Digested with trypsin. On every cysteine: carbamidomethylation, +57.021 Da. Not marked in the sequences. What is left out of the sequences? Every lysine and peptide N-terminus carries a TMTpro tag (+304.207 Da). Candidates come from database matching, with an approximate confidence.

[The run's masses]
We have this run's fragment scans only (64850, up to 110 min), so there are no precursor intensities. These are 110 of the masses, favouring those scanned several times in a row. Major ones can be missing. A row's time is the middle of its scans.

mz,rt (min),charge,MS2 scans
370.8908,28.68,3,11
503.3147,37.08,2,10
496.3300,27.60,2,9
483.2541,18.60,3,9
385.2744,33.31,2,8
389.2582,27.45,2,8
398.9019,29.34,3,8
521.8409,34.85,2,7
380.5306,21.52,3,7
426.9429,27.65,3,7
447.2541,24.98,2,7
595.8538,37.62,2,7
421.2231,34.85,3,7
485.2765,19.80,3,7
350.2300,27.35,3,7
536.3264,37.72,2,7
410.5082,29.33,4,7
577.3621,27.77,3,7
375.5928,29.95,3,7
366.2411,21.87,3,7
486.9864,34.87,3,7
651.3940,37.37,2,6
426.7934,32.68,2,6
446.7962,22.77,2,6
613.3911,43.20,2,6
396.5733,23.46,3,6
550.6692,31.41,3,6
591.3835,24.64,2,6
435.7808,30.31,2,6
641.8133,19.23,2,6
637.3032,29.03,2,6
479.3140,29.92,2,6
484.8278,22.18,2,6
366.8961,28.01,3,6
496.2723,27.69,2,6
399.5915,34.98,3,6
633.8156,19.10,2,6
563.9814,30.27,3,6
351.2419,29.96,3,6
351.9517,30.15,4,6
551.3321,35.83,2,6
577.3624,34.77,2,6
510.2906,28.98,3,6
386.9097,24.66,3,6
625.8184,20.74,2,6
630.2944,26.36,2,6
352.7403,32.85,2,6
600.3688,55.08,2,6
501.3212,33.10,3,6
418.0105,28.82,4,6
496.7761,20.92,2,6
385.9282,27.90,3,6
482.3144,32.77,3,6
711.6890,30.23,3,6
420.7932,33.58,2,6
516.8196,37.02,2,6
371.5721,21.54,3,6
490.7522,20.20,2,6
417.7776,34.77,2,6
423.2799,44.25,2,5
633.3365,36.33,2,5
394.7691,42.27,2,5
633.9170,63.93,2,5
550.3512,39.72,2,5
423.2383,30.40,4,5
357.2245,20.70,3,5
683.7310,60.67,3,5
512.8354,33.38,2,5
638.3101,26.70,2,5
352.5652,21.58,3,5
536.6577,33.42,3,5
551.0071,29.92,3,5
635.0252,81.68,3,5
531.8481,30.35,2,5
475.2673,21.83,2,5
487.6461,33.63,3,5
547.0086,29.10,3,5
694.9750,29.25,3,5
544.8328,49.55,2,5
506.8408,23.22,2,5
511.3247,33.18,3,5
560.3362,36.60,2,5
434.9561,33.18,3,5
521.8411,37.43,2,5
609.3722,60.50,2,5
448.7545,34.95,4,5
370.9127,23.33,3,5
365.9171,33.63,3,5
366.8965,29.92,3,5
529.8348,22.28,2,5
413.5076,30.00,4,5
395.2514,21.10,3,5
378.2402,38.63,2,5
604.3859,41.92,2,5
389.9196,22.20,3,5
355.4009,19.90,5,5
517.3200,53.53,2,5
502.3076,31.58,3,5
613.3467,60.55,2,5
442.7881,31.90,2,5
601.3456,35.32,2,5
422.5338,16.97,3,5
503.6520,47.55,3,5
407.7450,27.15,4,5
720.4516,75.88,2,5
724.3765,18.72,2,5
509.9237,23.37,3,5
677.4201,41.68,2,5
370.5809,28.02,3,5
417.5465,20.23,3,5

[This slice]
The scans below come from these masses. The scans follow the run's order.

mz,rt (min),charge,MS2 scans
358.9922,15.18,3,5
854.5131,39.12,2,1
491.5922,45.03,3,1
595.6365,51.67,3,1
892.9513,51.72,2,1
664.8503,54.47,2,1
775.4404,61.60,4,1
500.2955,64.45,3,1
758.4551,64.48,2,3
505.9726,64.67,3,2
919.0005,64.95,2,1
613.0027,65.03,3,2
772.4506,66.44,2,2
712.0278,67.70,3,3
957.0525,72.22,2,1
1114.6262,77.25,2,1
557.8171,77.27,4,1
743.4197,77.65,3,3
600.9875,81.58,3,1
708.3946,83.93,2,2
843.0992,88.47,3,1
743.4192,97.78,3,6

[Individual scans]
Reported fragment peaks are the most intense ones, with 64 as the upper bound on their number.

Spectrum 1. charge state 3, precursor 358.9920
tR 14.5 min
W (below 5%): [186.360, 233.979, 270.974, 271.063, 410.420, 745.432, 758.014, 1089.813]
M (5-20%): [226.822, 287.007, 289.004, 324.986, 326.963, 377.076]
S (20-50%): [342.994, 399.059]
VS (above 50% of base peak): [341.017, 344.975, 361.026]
Interpretation: no peptide assigned

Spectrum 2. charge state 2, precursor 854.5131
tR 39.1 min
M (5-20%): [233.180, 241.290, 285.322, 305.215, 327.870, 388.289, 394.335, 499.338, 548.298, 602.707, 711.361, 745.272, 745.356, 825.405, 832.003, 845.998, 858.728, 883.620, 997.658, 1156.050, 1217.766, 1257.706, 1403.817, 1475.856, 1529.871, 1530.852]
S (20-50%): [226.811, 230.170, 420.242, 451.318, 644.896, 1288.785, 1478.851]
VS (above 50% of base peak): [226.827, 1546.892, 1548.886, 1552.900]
Interpretation: DAGYNKK [near certain]
Annotated peaks: [(451.318, "y1 +K"), (883.620, "y2 +K"), (997.658, "y3 +N"), (1288.785, "y6 +AGY"), (644.896, "y6++"), (420.242, "b1 +D"), (548.298, "b3 +AG"), (711.361, "b4 +Y"), (825.405, "b5 +N"), (1257.706, "b6 +K"), (845.998, "prec-NH3++"), (305.215, "whole tag")]

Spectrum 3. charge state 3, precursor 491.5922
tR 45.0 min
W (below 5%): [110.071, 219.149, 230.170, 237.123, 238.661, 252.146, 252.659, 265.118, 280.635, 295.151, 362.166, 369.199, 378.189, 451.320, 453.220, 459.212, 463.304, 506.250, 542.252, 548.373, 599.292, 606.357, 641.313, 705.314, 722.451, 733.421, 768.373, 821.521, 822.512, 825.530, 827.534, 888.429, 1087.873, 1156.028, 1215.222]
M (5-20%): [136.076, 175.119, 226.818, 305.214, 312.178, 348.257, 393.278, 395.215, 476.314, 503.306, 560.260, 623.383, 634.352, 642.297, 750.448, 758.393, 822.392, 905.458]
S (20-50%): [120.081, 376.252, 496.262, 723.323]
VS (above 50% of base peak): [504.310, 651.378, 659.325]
Interpretation: AQFVYTM[Oxidation]HR [near certain]
Annotated peaks: [(175.119, "y1 +R"), (312.178, "y2 +H"), (459.212, "y3 +M[Oxidation]"), (560.260, "y4 +T"), (280.635, "y4++"), (723.323, "y5 +Y"), (362.166, "y5++"), (822.392, "y6 +V"), (376.252, "b1 +A"), (504.310, "b2 +Q"), (651.378, "b3 +F"), (750.448, "b4 +V"), (295.151, "y2-NH3"), (395.215, "y3-CH4SO"), (496.262, "y4-CH4SO"), (542.252, "y4-H2O"), (659.325, "y5-CH4SO"), (705.314, "y5-H2O"), (758.393, "y6-CH4SO"), (905.458, "y7-CH4SO"), (634.352, "b3-NH3"), (733.421, "b4-NH3"), (641.313, "b8-NH3++"), (348.257, "a1"), (476.314, "a2"), (623.383, "a3"), (722.451, "a4"), (237.123, "internal YT-CO"), (265.118, "internal YT"), (110.071, "imm(H)"), (120.081, "imm(F)"), (136.076, "imm(Y)"), (305.214, "whole tag")]

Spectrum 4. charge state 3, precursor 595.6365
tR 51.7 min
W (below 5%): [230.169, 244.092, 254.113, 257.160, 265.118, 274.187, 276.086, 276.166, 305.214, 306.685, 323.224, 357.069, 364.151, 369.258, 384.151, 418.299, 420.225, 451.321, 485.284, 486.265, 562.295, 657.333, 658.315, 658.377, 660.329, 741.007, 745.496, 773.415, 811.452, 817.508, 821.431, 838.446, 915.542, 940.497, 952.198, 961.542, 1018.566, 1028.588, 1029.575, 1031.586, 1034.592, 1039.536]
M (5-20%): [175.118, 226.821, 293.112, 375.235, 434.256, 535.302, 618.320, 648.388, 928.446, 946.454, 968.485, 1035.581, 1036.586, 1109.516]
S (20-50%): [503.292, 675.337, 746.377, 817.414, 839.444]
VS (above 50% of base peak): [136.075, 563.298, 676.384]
Interpretation: EEIYEAAGDQTVR [near certain]
Annotated peaks: [(175.118, "y1 +R"), (274.187, "y2 +V"), (375.235, "y3 +T"), (503.292, "y4 +Q"), (618.320, "y5 +D"), (675.337, "y6 +G"), (746.377, "y7 +A"), (817.414, "y8 +A"), (946.454, "y9 +E"), (1109.516, "y10 +Y"), (434.256, "b1 +E"), (563.298, "b2 +E"), (676.384, "b3 +I"), (839.444, "b4 +Y"), (968.485, "b5 +E"), (257.160, "y2-NH3"), (485.284, "y4-H2O"), (486.265, "y4-NH3"), (657.333, "y6-H2O"), (658.315, "y6-NH3"), (928.446, "y9-H2O"), (658.377, "b3-H2O"), (821.431, "b4-H2O"), (535.302, "a2"), (648.388, "a3"), (811.452, "a4"), (940.497, "a5"), (244.092, "internal DQ"), (265.118, "internal YE-CO"), (293.112, "internal YE"), (364.151, "internal YEA"), (136.075, "imm(Y)"), (305.214, "whole tag")]

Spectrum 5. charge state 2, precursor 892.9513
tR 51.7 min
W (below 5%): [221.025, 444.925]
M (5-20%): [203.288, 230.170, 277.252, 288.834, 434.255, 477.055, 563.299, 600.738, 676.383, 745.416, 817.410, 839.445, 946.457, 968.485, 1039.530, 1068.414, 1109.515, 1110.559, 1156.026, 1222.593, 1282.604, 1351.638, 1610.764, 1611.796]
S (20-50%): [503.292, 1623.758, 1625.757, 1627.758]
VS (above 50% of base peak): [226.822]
Same neutral mass as scan 4, at another charge and at about the same time. Shared peaks include scan 4's b2, b3, b4, b5, y4, y8, y9 and y10.
Interpretation: EEIYEAAGDQTVR [near certain]
Annotated peaks: [(503.292, "y4"), (817.410, "y8"), (946.457, "y9 +E"), (1109.515, "y10 +Y"), (1222.593, "y11 +I"), (1351.638, "y12 +E"), (434.255, "b1 +E"), (563.299, "b2 +E"), (676.383, "b3 +I"), (839.445, "b4 +Y"), (968.485, "b5 +E"), (1039.530, "b6 +A"), (1110.559, "b7 +A"), (1282.604, "b9 +GD"), (1610.764, "b12 +QTV")]

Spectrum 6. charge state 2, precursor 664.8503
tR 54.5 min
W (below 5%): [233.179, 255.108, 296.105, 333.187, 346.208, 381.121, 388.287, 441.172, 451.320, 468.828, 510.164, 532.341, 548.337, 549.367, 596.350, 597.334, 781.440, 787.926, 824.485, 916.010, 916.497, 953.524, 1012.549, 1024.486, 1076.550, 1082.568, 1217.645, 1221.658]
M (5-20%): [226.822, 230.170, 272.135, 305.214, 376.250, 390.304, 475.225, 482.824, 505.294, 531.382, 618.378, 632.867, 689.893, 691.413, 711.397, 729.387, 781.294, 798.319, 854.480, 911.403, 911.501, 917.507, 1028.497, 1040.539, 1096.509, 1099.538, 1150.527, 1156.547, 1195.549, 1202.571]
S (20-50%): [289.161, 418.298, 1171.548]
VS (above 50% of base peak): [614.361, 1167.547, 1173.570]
Interpretation: LICYGENR [near certain]
Annotated peaks: [(289.161, "y2 +NR"), (475.225, "y4 +GE"), (798.319, "y6 +CY"), (911.403, "y7 +I"), (418.298, "b1 +L"), (531.382, "b2 +I"), (691.413, "b3 +C"), (854.480, "b4 +Y"), (911.501, "b5 +G"), (1040.539, "b6 +E"), (272.135, "y2-NH3"), (781.294, "y6-NH3"), (390.304, "a1"), (1012.549, "a6"), (381.121, "internal CYG"), (510.164, "internal CYGE"), (305.214, "whole tag")]
Probably mixed in: INKPSDDPLASAR (3+), giving y3 333.187, b2 532.341, y6 614.361, y7 729.387, y10 1028.497

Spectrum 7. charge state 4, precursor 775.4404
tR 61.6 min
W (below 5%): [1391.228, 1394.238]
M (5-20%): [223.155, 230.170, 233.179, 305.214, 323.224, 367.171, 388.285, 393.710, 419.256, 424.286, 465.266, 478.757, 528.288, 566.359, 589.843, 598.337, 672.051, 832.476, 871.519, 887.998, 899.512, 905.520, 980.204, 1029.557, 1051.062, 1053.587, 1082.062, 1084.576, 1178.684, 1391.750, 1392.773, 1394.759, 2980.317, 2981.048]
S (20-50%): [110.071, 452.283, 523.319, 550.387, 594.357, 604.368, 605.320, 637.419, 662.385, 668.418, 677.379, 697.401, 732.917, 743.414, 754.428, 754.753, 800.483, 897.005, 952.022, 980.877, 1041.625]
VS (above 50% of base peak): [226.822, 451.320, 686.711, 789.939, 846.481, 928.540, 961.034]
Interpretation: NADVAKGEAGGITQHIGAYSVK [near certain]
Annotated peaks: [(451.320, "y1 +K"), (550.387, "y2 +V"), (637.419, "y3 +S"), (800.483, "y4 +Y"), (871.519, "y5 +A"), (928.540, "y6 +G"), (1041.625, "y7 +I"), (1178.684, "y8 +H"), (589.843, "y8++"), (419.256, "b1 +N"), (605.320, "b3 +AD"), (604.368, "b6++ +VAK"), (697.401, "b8++ +GE"), (732.917, "b9++ +A"), (789.939, "b11++ +GG"), (846.481, "b12++ +I"), (897.005, "b13++ +T"), (961.034, "b14++ +Q"), (1029.557, "b15++ +H"), (686.711, "b15+++"), (743.414, "b17+++ +IG"), (887.998, "b13-H2O++"), (952.022, "b14-H2O++"), (367.171, "internal TQH"), (110.071, "imm(H)"), (305.214, "whole tag")]

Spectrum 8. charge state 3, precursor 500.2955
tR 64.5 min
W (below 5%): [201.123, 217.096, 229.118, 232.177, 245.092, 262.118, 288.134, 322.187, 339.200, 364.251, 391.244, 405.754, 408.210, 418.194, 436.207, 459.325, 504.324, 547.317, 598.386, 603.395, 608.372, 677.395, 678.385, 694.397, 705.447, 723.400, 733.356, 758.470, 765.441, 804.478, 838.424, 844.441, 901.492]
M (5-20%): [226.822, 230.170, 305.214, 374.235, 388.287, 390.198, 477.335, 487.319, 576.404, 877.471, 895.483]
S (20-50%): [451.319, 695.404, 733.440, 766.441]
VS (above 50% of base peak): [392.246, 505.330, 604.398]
Interpretation: SIVEAN[Ammonia-loss]FK [very likely]
Annotated peaks: [(451.319, "y1 +K"), (598.386, "y2 +F"), (695.404, "y3 +N[Ammonia-loss]"), (766.441, "y4 +A"), (895.483, "y5 +E"), (392.246, "b1 +S"), (505.330, "b2 +I"), (604.398, "b3 +V"), (733.440, "b4 +E"), (804.478, "b5 +A"), (901.492, "b6 +N[Ammonia-loss]"), (677.395, "y3-H2O"), (877.471, "y5-H2O"), (487.319, "b2-H2O"), (364.251, "a1"), (477.335, "a2"), (576.404, "a3"), (705.447, "a4"), (201.123, "internal VE-CO"), (217.096, "internal N[Ammonia-loss]F-CO"), (229.118, "internal VE"), (245.092, "internal N[Ammonia-loss]F"), (305.214, "whole tag")]

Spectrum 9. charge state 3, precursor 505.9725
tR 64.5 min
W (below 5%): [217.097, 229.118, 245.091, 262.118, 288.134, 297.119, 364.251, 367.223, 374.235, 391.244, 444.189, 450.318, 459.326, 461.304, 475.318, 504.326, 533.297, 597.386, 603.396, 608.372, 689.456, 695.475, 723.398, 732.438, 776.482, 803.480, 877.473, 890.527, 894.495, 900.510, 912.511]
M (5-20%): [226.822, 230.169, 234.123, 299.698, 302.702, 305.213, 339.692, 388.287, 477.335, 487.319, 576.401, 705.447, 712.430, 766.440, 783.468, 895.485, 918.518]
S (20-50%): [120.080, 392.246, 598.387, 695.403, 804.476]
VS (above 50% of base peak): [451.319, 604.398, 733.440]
Compared with scan 8, the neutral mass is about 17.03 Da heavier. The peaks in common include scan 8's b1, b3, b4, b5, y1 and y2. Moved by the same mass: scan 8's b6 to 918.518, y3 to 712.430, y4 to 783.468, y5 to 912.511.
Interpretation: SIVEANFK [near certain]
Annotated peaks: [(451.319, "y1 +K"), (598.387, "y2 +F"), (299.698, "y2++"), (712.430, "y3 +N"), (783.468, "y4 +A"), (912.511, "y5 +E"), (392.246, "b1 +S"), (604.398, "b3 +IV"), (733.440, "b4 +E"), (804.476, "b5 +A"), (918.518, "b6 +N"), (695.403, "y3-NH3"), (766.440, "y4-NH3"), (894.495, "y5-H2O"), (895.485, "y5-NH3"), (487.319, "b2-H2O"), (900.510, "b6-H2O"), (364.251, "a1"), (477.335, "a2"), (576.401, "a3"), (705.447, "a4"), (776.482, "a5"), (890.527, "a6"), (229.118, "internal VE"), (234.123, "internal NF-CO"), (262.118, "internal NF"), (120.080, "imm(F)"), (305.213, "whole tag")]

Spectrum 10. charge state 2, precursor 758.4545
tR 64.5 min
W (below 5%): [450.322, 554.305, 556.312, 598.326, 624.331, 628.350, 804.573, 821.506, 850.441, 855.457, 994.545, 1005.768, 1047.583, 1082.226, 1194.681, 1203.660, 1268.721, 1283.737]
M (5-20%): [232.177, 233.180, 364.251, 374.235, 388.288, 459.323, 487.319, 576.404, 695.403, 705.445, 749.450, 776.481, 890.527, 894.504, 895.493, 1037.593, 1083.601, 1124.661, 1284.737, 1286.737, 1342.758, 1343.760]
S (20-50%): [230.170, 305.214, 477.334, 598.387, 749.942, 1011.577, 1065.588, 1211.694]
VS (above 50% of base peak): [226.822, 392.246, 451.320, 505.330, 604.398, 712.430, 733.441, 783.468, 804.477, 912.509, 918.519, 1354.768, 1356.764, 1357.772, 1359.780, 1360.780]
Same neutral mass as scan 9, in a different charge state and at about the same time. Recurring here: scan 9's b4, b5, b6, y1, y2, y3, y4 and y5.
Interpretation: SIVEANFK [near certain]
Annotated peaks: [(451.320, "y1 +K"), (598.387, "y2 +F"), (712.430, "y3 +N"), (783.468, "y4 +A"), (912.509, "y5 +E"), (1011.577, "y6 +V"), (1124.661, "y7 +I"), (392.246, "b1 +S"), (505.330, "b2 +I"), (604.398, "b3 +V"), (733.441, "b4 +E"), (804.477, "b5 +A"), (918.519, "b6 +N"), (1065.588, "b7 +F"), (695.403, "y3-NH3"), (894.504, "y5-H2O"), (994.545, "y6-NH3"), (487.319, "b2-H2O"), (1047.583, "b7-H2O"), (364.251, "a1"), (477.334, "a2"), (576.404, "a3"), (705.445, "a4"), (776.481, "a5"), (890.527, "a6"), (1037.593, "a7"), (749.450, "prec-H2O++"), (749.942, "prec-NH3++"), (305.214, "whole tag")]

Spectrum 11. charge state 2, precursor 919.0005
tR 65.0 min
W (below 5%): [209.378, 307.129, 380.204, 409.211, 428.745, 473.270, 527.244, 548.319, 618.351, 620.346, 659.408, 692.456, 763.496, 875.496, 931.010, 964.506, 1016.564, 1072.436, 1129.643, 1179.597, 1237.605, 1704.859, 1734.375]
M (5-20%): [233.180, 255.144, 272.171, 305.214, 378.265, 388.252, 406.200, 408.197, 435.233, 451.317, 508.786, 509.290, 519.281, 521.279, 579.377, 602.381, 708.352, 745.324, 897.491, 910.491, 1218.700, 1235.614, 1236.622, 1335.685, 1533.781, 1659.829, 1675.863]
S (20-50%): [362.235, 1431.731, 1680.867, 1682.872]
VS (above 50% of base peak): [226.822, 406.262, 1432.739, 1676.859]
Interpretation: TPVGNTAAICIYPR [near certain]
Annotated peaks: [(272.171, "y2 +PR"), (435.233, "y3 +Y"), (548.319, "y4 +I"), (708.352, "y5 +C"), (1235.614, "y11"), (1431.731, "y13 +PV"), (406.262, "b1 +T"), (602.381, "b3 +PV"), (659.408, "b4 +G"), (1016.564, "b8"), (1129.643, "b9 +I"), (255.144, "y2-NH3"), (378.265, "a1"), (910.491, "prec-NH3++"), (305.214, "whole tag")]

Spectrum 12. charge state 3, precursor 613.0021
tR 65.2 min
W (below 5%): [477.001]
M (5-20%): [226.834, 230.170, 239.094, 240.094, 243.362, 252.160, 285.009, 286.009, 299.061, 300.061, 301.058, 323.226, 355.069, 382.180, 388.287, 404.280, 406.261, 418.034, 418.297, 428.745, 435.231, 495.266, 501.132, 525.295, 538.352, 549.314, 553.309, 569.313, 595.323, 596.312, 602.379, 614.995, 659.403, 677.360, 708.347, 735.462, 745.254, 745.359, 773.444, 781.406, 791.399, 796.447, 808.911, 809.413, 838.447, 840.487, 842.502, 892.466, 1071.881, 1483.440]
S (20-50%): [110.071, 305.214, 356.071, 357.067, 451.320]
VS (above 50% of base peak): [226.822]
Same neutral mass as scan 11, in a different charge state and at about the same time. The peaks in common include that scan's b1, b3, b4, y3 and y5.
Interpretation: TPVGNTAAICIYPR [very likely]
Annotated peaks: [(435.231, "y3 +YPR"), (708.347, "y5 +CI"), (892.466, "y7 +AI"), (406.261, "b1 +T"), (602.379, "b3 +PV"), (659.403, "b4 +G"), (773.444, "b5 +N"), (305.214, "whole tag")]

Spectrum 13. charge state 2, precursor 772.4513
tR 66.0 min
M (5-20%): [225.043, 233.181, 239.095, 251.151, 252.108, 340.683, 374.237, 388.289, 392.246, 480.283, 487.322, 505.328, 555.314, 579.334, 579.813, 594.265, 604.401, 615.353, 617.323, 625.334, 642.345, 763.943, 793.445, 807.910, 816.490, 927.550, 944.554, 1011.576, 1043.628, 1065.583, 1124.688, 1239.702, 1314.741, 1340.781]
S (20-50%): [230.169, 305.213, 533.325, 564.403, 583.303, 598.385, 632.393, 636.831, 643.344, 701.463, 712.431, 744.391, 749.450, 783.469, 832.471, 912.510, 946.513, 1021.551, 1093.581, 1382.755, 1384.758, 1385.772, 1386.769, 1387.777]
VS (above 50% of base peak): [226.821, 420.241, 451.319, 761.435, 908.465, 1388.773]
Against scan 9, the neutral mass is about 27.99 Da heavier. Shared peaks include that scan's y1, y2, y3, y4 and y5. Moved by the same mass: scan 9's b1 to 420.241, b3 to 632.393, b4 to 761.435, b5 to 832.471, b6 to 946.513.
Interpretation: S[Formyl]IVEANFK [very likely]
Annotated peaks: [(451.319, "y1 +K"), (598.385, "y2 +F"), (712.431, "y3 +N"), (783.469, "y4 +A"), (912.510, "y5 +E"), (1011.576, "y6 +V"), (420.241, "b1 +S[Formyl]"), (533.325, "b2 +I"), (632.393, "b3 +V"), (761.435, "b4 +E"), (832.471, "b5 +A"), (946.513, "b6 +N"), (1093.581, "b7 +F"), (392.246, "a1"), (505.328, "a2"), (604.401, "a3"), (1065.583, "a7"), (763.943, "prec-NH3++"), (305.213, "whole tag")]

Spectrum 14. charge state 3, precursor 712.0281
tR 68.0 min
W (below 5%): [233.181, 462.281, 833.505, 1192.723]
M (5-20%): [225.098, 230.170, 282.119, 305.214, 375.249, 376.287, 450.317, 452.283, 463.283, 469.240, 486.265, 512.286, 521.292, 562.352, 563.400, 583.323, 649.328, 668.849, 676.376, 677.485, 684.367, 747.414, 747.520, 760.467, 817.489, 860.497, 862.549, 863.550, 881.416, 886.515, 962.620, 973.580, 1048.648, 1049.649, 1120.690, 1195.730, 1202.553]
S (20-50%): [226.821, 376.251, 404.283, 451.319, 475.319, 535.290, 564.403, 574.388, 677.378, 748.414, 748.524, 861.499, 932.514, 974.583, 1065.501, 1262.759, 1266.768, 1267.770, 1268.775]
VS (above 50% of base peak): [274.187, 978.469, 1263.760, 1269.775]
Interpretation: VAVWGN[Deamidated]HSPTMYPDVR [near certain]
Annotated peaks: [(274.187, "y2 +VR"), (486.265, "y4 +PD"), (649.328, "y5 +Y"), (881.416, "y7 +TM"), (978.469, "y8 +P"), (1065.501, "y9 +S"), (1202.553, "y10 +H"), (404.283, "b1 +V"), (475.319, "b2 +A"), (574.388, "b3 +V"), (760.467, "b4 +W"), (817.489, "b5 +G"), (932.514, "b6 +N[Deamidated]"), (535.290, "b7++ +H"), (469.240, "y4-NH3"), (668.849, "b10-H2O++"), (376.287, "a1"), (305.214, "whole tag")]

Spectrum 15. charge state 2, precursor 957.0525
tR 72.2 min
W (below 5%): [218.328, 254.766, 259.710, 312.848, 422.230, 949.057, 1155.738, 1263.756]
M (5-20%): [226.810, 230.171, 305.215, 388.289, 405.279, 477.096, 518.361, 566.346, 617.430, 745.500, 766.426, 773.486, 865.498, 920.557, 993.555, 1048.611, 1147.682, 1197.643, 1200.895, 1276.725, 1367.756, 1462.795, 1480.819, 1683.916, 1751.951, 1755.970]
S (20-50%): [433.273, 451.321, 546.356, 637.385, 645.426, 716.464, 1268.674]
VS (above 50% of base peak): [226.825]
Interpretation: QLVAGFQVEADK [near certain]
Annotated peaks: [(451.321, "y1 +K"), (566.346, "y2 +D"), (637.385, "y3 +A"), (766.426, "y4 +E"), (865.498, "y5 +V"), (993.555, "y6 +Q"), (1197.643, "y8 +GF"), (1268.674, "y9 +A"), (1367.756, "y10 +V"), (1480.819, "y11 +L"), (433.273, "b1 +Q"), (546.356, "b2 +L"), (645.426, "b3 +V"), (716.464, "b4 +A"), (773.486, "b5 +G"), (920.557, "b6 +F"), (1048.611, "b7 +Q"), (1147.682, "b8 +V"), (1276.725, "b9 +E"), (1462.795, "b11 +AD"), (405.279, "a1"), (518.361, "a2"), (617.430, "a3"), (305.215, "whole tag")]

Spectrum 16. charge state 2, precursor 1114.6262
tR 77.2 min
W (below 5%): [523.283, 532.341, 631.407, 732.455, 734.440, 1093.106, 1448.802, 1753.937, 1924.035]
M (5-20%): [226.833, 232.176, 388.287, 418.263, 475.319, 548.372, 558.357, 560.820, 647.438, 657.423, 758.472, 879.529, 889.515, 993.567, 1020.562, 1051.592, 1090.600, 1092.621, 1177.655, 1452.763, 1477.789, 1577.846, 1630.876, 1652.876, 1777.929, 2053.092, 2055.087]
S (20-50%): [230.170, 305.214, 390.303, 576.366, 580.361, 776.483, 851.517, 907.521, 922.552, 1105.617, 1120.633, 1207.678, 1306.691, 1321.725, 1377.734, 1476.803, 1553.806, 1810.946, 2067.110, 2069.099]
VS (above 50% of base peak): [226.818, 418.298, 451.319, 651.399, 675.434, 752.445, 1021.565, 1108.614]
Interpretation: IGTVTMNVGEAVTAEK [near certain]
Annotated peaks: [(451.319, "y1 +K"), (580.361, "y2 +E"), (651.399, "y3 +A"), (752.445, "y4 +T"), (851.517, "y5 +V"), (922.552, "y6 +A"), (1051.592, "y7 +E"), (1108.614, "y8 +G"), (1207.678, "y9 +V"), (1321.725, "y10 +N"), (1452.763, "y11 +M"), (1553.806, "y12 +T"), (1652.876, "y13 +V"), (1753.937, "y14 +T"), (1810.946, "y15 +G"), (418.298, "b1 +I"), (475.319, "b2 +G"), (576.366, "b3 +T"), (675.434, "b4 +V"), (776.483, "b5 +T"), (907.521, "b6 +M"), (1021.565, "b7 +N"), (1120.633, "b8 +V"), (1177.655, "b9 +G"), (1306.691, "b10 +E"), (1377.734, "b11 +A"), (1476.803, "b12 +V"), (1577.846, "b13 +T"), (1777.929, "b15 +AE"), (734.440, "y4-H2O"), (1090.600, "y8-H2O"), (558.357, "b3-H2O"), (657.423, "b4-H2O"), (758.472, "b5-H2O"), (889.515, "b6-H2O"), (1630.876, "b14-H2O"), (390.303, "a1"), (548.372, "a3"), (647.438, "a4"), (879.529, "a6"), (993.567, "a7"), (1448.802, "a12"), (1105.617, "prec-H2O++"), (305.214, "whole tag")]

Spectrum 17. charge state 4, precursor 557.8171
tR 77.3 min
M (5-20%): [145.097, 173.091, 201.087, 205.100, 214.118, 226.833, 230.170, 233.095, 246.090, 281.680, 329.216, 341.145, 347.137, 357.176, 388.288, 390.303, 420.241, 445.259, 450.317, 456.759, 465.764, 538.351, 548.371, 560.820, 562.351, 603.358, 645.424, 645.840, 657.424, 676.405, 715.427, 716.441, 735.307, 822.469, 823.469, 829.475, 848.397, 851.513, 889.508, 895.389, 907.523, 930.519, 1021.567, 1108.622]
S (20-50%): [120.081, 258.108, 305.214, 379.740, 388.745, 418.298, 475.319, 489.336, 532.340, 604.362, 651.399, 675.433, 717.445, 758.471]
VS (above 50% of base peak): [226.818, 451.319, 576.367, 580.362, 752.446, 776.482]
Same neutral mass as scan 16, in a different charge state and at about the same time. Recurring here: scan 16's b6, b7, y1, y2, y3, y4, y5 and y8.
Interpretation: IGTVTMNVGEAVTAEK [near certain]
Annotated peaks: [(451.319, "y1 +K"), (580.362, "y2 +E"), (651.399, "y3 +A"), (752.446, "y4 +T"), (851.513, "y5 +V"), (1108.622, "y8 +GEA"), (418.298, "b1 +I"), (475.319, "b2 +G"), (576.367, "b3 +T"), (675.433, "b4 +V"), (776.482, "b5 +T"), (907.523, "b6 +M"), (1021.567, "b7 +N"), (562.351, "y2-H2O"), (281.680, "y2-H2O++"), (657.424, "b4-H2O"), (758.471, "b5-H2O"), (889.508, "b6-H2O"), (390.303, "a1"), (548.371, "a3"), (145.097, "internal TA-CO"), (173.091, "internal TA"), (201.087, "internal EA"), (205.100, "internal TM-CO"), (214.118, "internal NV"), (233.095, "internal TM"), (246.090, "internal MN"), (258.108, "internal GEA"), (347.137, "internal TMN"), (357.176, "internal VGEA"), (305.214, "whole tag")]

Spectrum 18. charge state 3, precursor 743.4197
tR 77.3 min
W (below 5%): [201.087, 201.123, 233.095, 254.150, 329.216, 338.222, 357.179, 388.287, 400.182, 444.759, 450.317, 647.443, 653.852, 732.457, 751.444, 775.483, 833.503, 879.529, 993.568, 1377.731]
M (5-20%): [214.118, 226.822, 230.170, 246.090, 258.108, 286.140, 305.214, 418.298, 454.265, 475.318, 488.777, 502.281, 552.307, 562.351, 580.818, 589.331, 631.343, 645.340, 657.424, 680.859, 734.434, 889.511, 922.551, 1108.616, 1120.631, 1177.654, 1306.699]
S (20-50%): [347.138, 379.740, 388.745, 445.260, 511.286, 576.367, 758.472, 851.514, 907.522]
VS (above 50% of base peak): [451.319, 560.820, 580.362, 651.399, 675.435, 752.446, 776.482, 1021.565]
The same neutral mass as scan 16, in a different charge state and at about the same time. Recurring here: scan 16's b11, y1, y2, y3, y4, y5, y6 and y8.
Interpretation: IGTVTMNVGEAVTAEK [near certain]
Annotated peaks: [(451.319, "y1 +K"), (580.362, "y2 +E"), (651.399, "y3 +A"), (752.446, "y4 +T"), (851.514, "y5 +V"), (922.551, "y6 +A"), (1108.616, "y8 +GE"), (418.298, "b1 +I"), (475.318, "b2 +G"), (576.367, "b3 +T"), (675.435, "b4 +V"), (776.482, "b5 +T"), (907.522, "b6 +M"), (1021.565, "b7 +N"), (1120.631, "b8 +V"), (1177.654, "b9 +G"), (1306.699, "b10 +E"), (1377.731, "b11 +A"), (562.351, "y2-H2O"), (734.434, "y4-H2O"), (833.503, "y5-H2O"), (657.424, "b4-H2O"), (758.472, "b5-H2O"), (889.511, "b6-H2O"), (647.443, "a4"), (879.529, "a6"), (993.568, "a7"), (201.087, "internal EA"), (201.123, "internal TV"), (214.118, "internal NV"), (233.095, "internal TM"), (246.090, "internal MN"), (258.108, "internal GEA"), (286.140, "internal VGE"), (347.138, "internal TMN"), (357.179, "internal VGEA"), (400.182, "internal NVGE"), (305.214, "whole tag")]

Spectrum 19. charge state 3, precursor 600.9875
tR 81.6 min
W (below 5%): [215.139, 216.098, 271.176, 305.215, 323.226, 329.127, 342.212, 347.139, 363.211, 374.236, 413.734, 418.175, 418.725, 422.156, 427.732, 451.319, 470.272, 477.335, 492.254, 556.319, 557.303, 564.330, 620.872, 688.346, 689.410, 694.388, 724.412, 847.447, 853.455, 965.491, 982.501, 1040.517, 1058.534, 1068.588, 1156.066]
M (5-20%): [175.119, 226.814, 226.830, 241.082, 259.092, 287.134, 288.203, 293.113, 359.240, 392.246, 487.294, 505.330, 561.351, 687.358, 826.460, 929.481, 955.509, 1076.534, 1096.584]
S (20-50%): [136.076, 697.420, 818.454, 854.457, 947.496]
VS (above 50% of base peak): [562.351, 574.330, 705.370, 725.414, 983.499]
Interpretation: SLGYEELMSQALR [near certain]
Annotated peaks: [(175.119, "y1 +R"), (288.203, "y2 +L"), (359.240, "y3 +A"), (487.294, "y4 +Q"), (574.330, "y5 +S"), (705.370, "y6 +M"), (818.454, "y7 +L"), (947.496, "y8 +E"), (1076.534, "y9 +E"), (392.246, "b1 +S"), (505.330, "b2 +L"), (562.351, "b3 +G"), (725.414, "b4 +Y"), (854.457, "b5 +E"), (983.499, "b6 +E"), (1096.584, "b7 +L"), (271.176, "y2-NH3"), (342.212, "y3-NH3"), (470.272, "y4-NH3"), (556.319, "y5-H2O"), (557.303, "y5-NH3"), (687.358, "y6-H2O"), (688.346, "y6-NH3"), (929.481, "y8-H2O"), (1058.534, "y9-H2O"), (965.491, "b6-H2O"), (477.335, "a2"), (697.420, "a4"), (826.460, "a5"), (955.509, "a6"), (1068.588, "a7"), (216.098, "internal SQ"), (241.082, "internal EE-H2O"), (259.092, "internal EE"), (287.134, "internal SQA"), (293.113, "internal YE"), (329.127, "internal MSQ-H2O"), (347.139, "internal MSQ"), (418.175, "internal MSQA"), (422.156, "internal YEE"), (136.076, "imm(Y)"), (305.215, "whole tag")]

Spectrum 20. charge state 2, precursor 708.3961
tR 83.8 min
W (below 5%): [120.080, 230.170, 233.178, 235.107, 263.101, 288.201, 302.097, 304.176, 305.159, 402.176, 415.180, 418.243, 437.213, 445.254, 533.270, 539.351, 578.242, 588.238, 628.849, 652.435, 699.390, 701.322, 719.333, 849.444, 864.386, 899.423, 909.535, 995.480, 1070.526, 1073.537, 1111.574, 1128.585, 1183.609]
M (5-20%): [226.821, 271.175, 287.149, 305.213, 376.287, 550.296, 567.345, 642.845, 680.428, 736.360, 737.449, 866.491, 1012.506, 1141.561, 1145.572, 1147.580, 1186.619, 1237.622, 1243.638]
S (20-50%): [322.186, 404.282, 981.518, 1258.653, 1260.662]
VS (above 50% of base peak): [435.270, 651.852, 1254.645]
Interpretation: VYLGEDFRL [near certain]
Annotated peaks: [(288.201, "y2 +RL"), (435.270, "y3 +F"), (550.296, "y4 +D"), (736.360, "y6 +GE"), (849.444, "y7 +L"), (1012.506, "y8 +Y"), (404.282, "b1 +V"), (567.345, "b2 +Y"), (680.428, "b3 +L"), (737.449, "b4 +G"), (866.491, "b5 +E"), (981.518, "b6 +D"), (1128.585, "b7 +F"), (642.845, "b8++ +R"), (271.175, "y2-NH3"), (418.243, "y3-NH3"), (533.270, "y4-NH3"), (719.333, "y6-NH3"), (995.480, "y8-NH3"), (376.287, "a1"), (539.351, "a2"), (652.435, "a3"), (699.390, "prec-H2O++"), (235.107, "internal DF-CO"), (263.101, "internal DF"), (302.097, "internal GED"), (304.176, "internal FR"), (415.180, "internal LGED"), (120.080, "imm(F)"), (305.213, "whole tag")]

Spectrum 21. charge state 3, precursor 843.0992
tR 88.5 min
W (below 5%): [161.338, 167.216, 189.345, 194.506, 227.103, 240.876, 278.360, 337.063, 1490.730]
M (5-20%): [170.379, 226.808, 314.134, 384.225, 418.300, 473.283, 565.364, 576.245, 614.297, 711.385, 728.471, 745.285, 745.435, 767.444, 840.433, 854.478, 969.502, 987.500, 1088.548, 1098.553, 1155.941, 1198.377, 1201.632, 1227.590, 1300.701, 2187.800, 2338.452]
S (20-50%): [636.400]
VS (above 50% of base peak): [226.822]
Interpretation: IFAMSDEEVLTFEHTALNR [near certain]
Annotated peaks: [(473.283, "y4"), (711.385, "y6 +HT"), (840.433, "y7 +E"), (987.500, "y8 +F"), (1088.548, "y9 +T"), (1201.632, "y10 +L"), (1300.701, "y11 +V"), (418.300, "b1 +I"), (565.364, "b2 +F"), (636.400, "b3 +A"), (767.444, "b4 +M"), (854.478, "b5 +S"), (969.502, "b6 +D"), (1098.553, "b7 +E"), (1227.590, "b8 +E")]

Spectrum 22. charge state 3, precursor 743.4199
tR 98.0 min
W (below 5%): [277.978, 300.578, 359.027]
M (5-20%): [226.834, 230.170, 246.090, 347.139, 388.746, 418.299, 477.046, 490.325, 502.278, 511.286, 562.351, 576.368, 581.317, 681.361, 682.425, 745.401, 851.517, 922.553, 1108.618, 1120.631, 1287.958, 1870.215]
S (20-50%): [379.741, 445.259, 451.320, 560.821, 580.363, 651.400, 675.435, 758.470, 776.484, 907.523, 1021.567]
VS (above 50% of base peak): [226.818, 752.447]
The same neutral mass as scan 16, at another charge, but 21 min later. The peaks in common include that scan's b8, y1, y2, y3, y4, y5, y6 and y8.
Interpretation: IGTVTMNVGEAVTAEK [near certain]
Annotated peaks: [(451.320, "y1 +K"), (580.363, "y2 +E"), (651.400, "y3 +A"), (752.447, "y4 +T"), (851.517, "y5 +V"), (922.553, "y6 +A"), (1108.618, "y8 +GE"), (418.299, "b1 +I"), (576.368, "b3 +GT"), (675.435, "b4 +V"), (776.484, "b5 +T"), (907.523, "b6 +M"), (1021.567, "b7 +N"), (1120.631, "b8 +V"), (562.351, "y2-H2O"), (758.470, "b5-H2O"), (246.090, "internal MN"), (347.139, "internal TMN")]

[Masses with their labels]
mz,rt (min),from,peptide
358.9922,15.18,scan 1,not assigned
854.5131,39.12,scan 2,DAGYNKK
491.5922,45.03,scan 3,AQFVYTM[Oxidation]HR
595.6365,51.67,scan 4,EEIYEAAGDQTVR
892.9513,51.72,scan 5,EEIYEAAGDQTVR
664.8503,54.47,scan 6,LICYGENR
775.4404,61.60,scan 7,NADVAKGEAGGITQHIGAYSVK
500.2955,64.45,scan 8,SIVEAN[Ammonia-loss]FK
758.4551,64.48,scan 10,SIVEANFK
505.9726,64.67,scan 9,SIVEANFK
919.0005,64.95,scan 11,TPVGNTAAICIYPR
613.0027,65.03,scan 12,TPVGNTAAICIYPR
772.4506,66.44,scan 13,S[Formyl]IVEANFK
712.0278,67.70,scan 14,VAVWGN[Deamidated]HSPTMYPDVR
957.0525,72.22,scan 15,QLVAGFQVEADK
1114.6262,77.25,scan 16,IGTVTMNVGEAVTAEK
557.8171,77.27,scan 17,IGTVTMNVGEAVTAEK
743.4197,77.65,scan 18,IGTVTMNVGEAVTAEK
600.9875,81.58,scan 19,SLGYEELMSQALR
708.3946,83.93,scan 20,VYLGEDFRL
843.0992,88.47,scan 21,IFAMSDEEVLTFEHTALNR
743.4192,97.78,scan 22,IGTVTMNVGEAVTAEK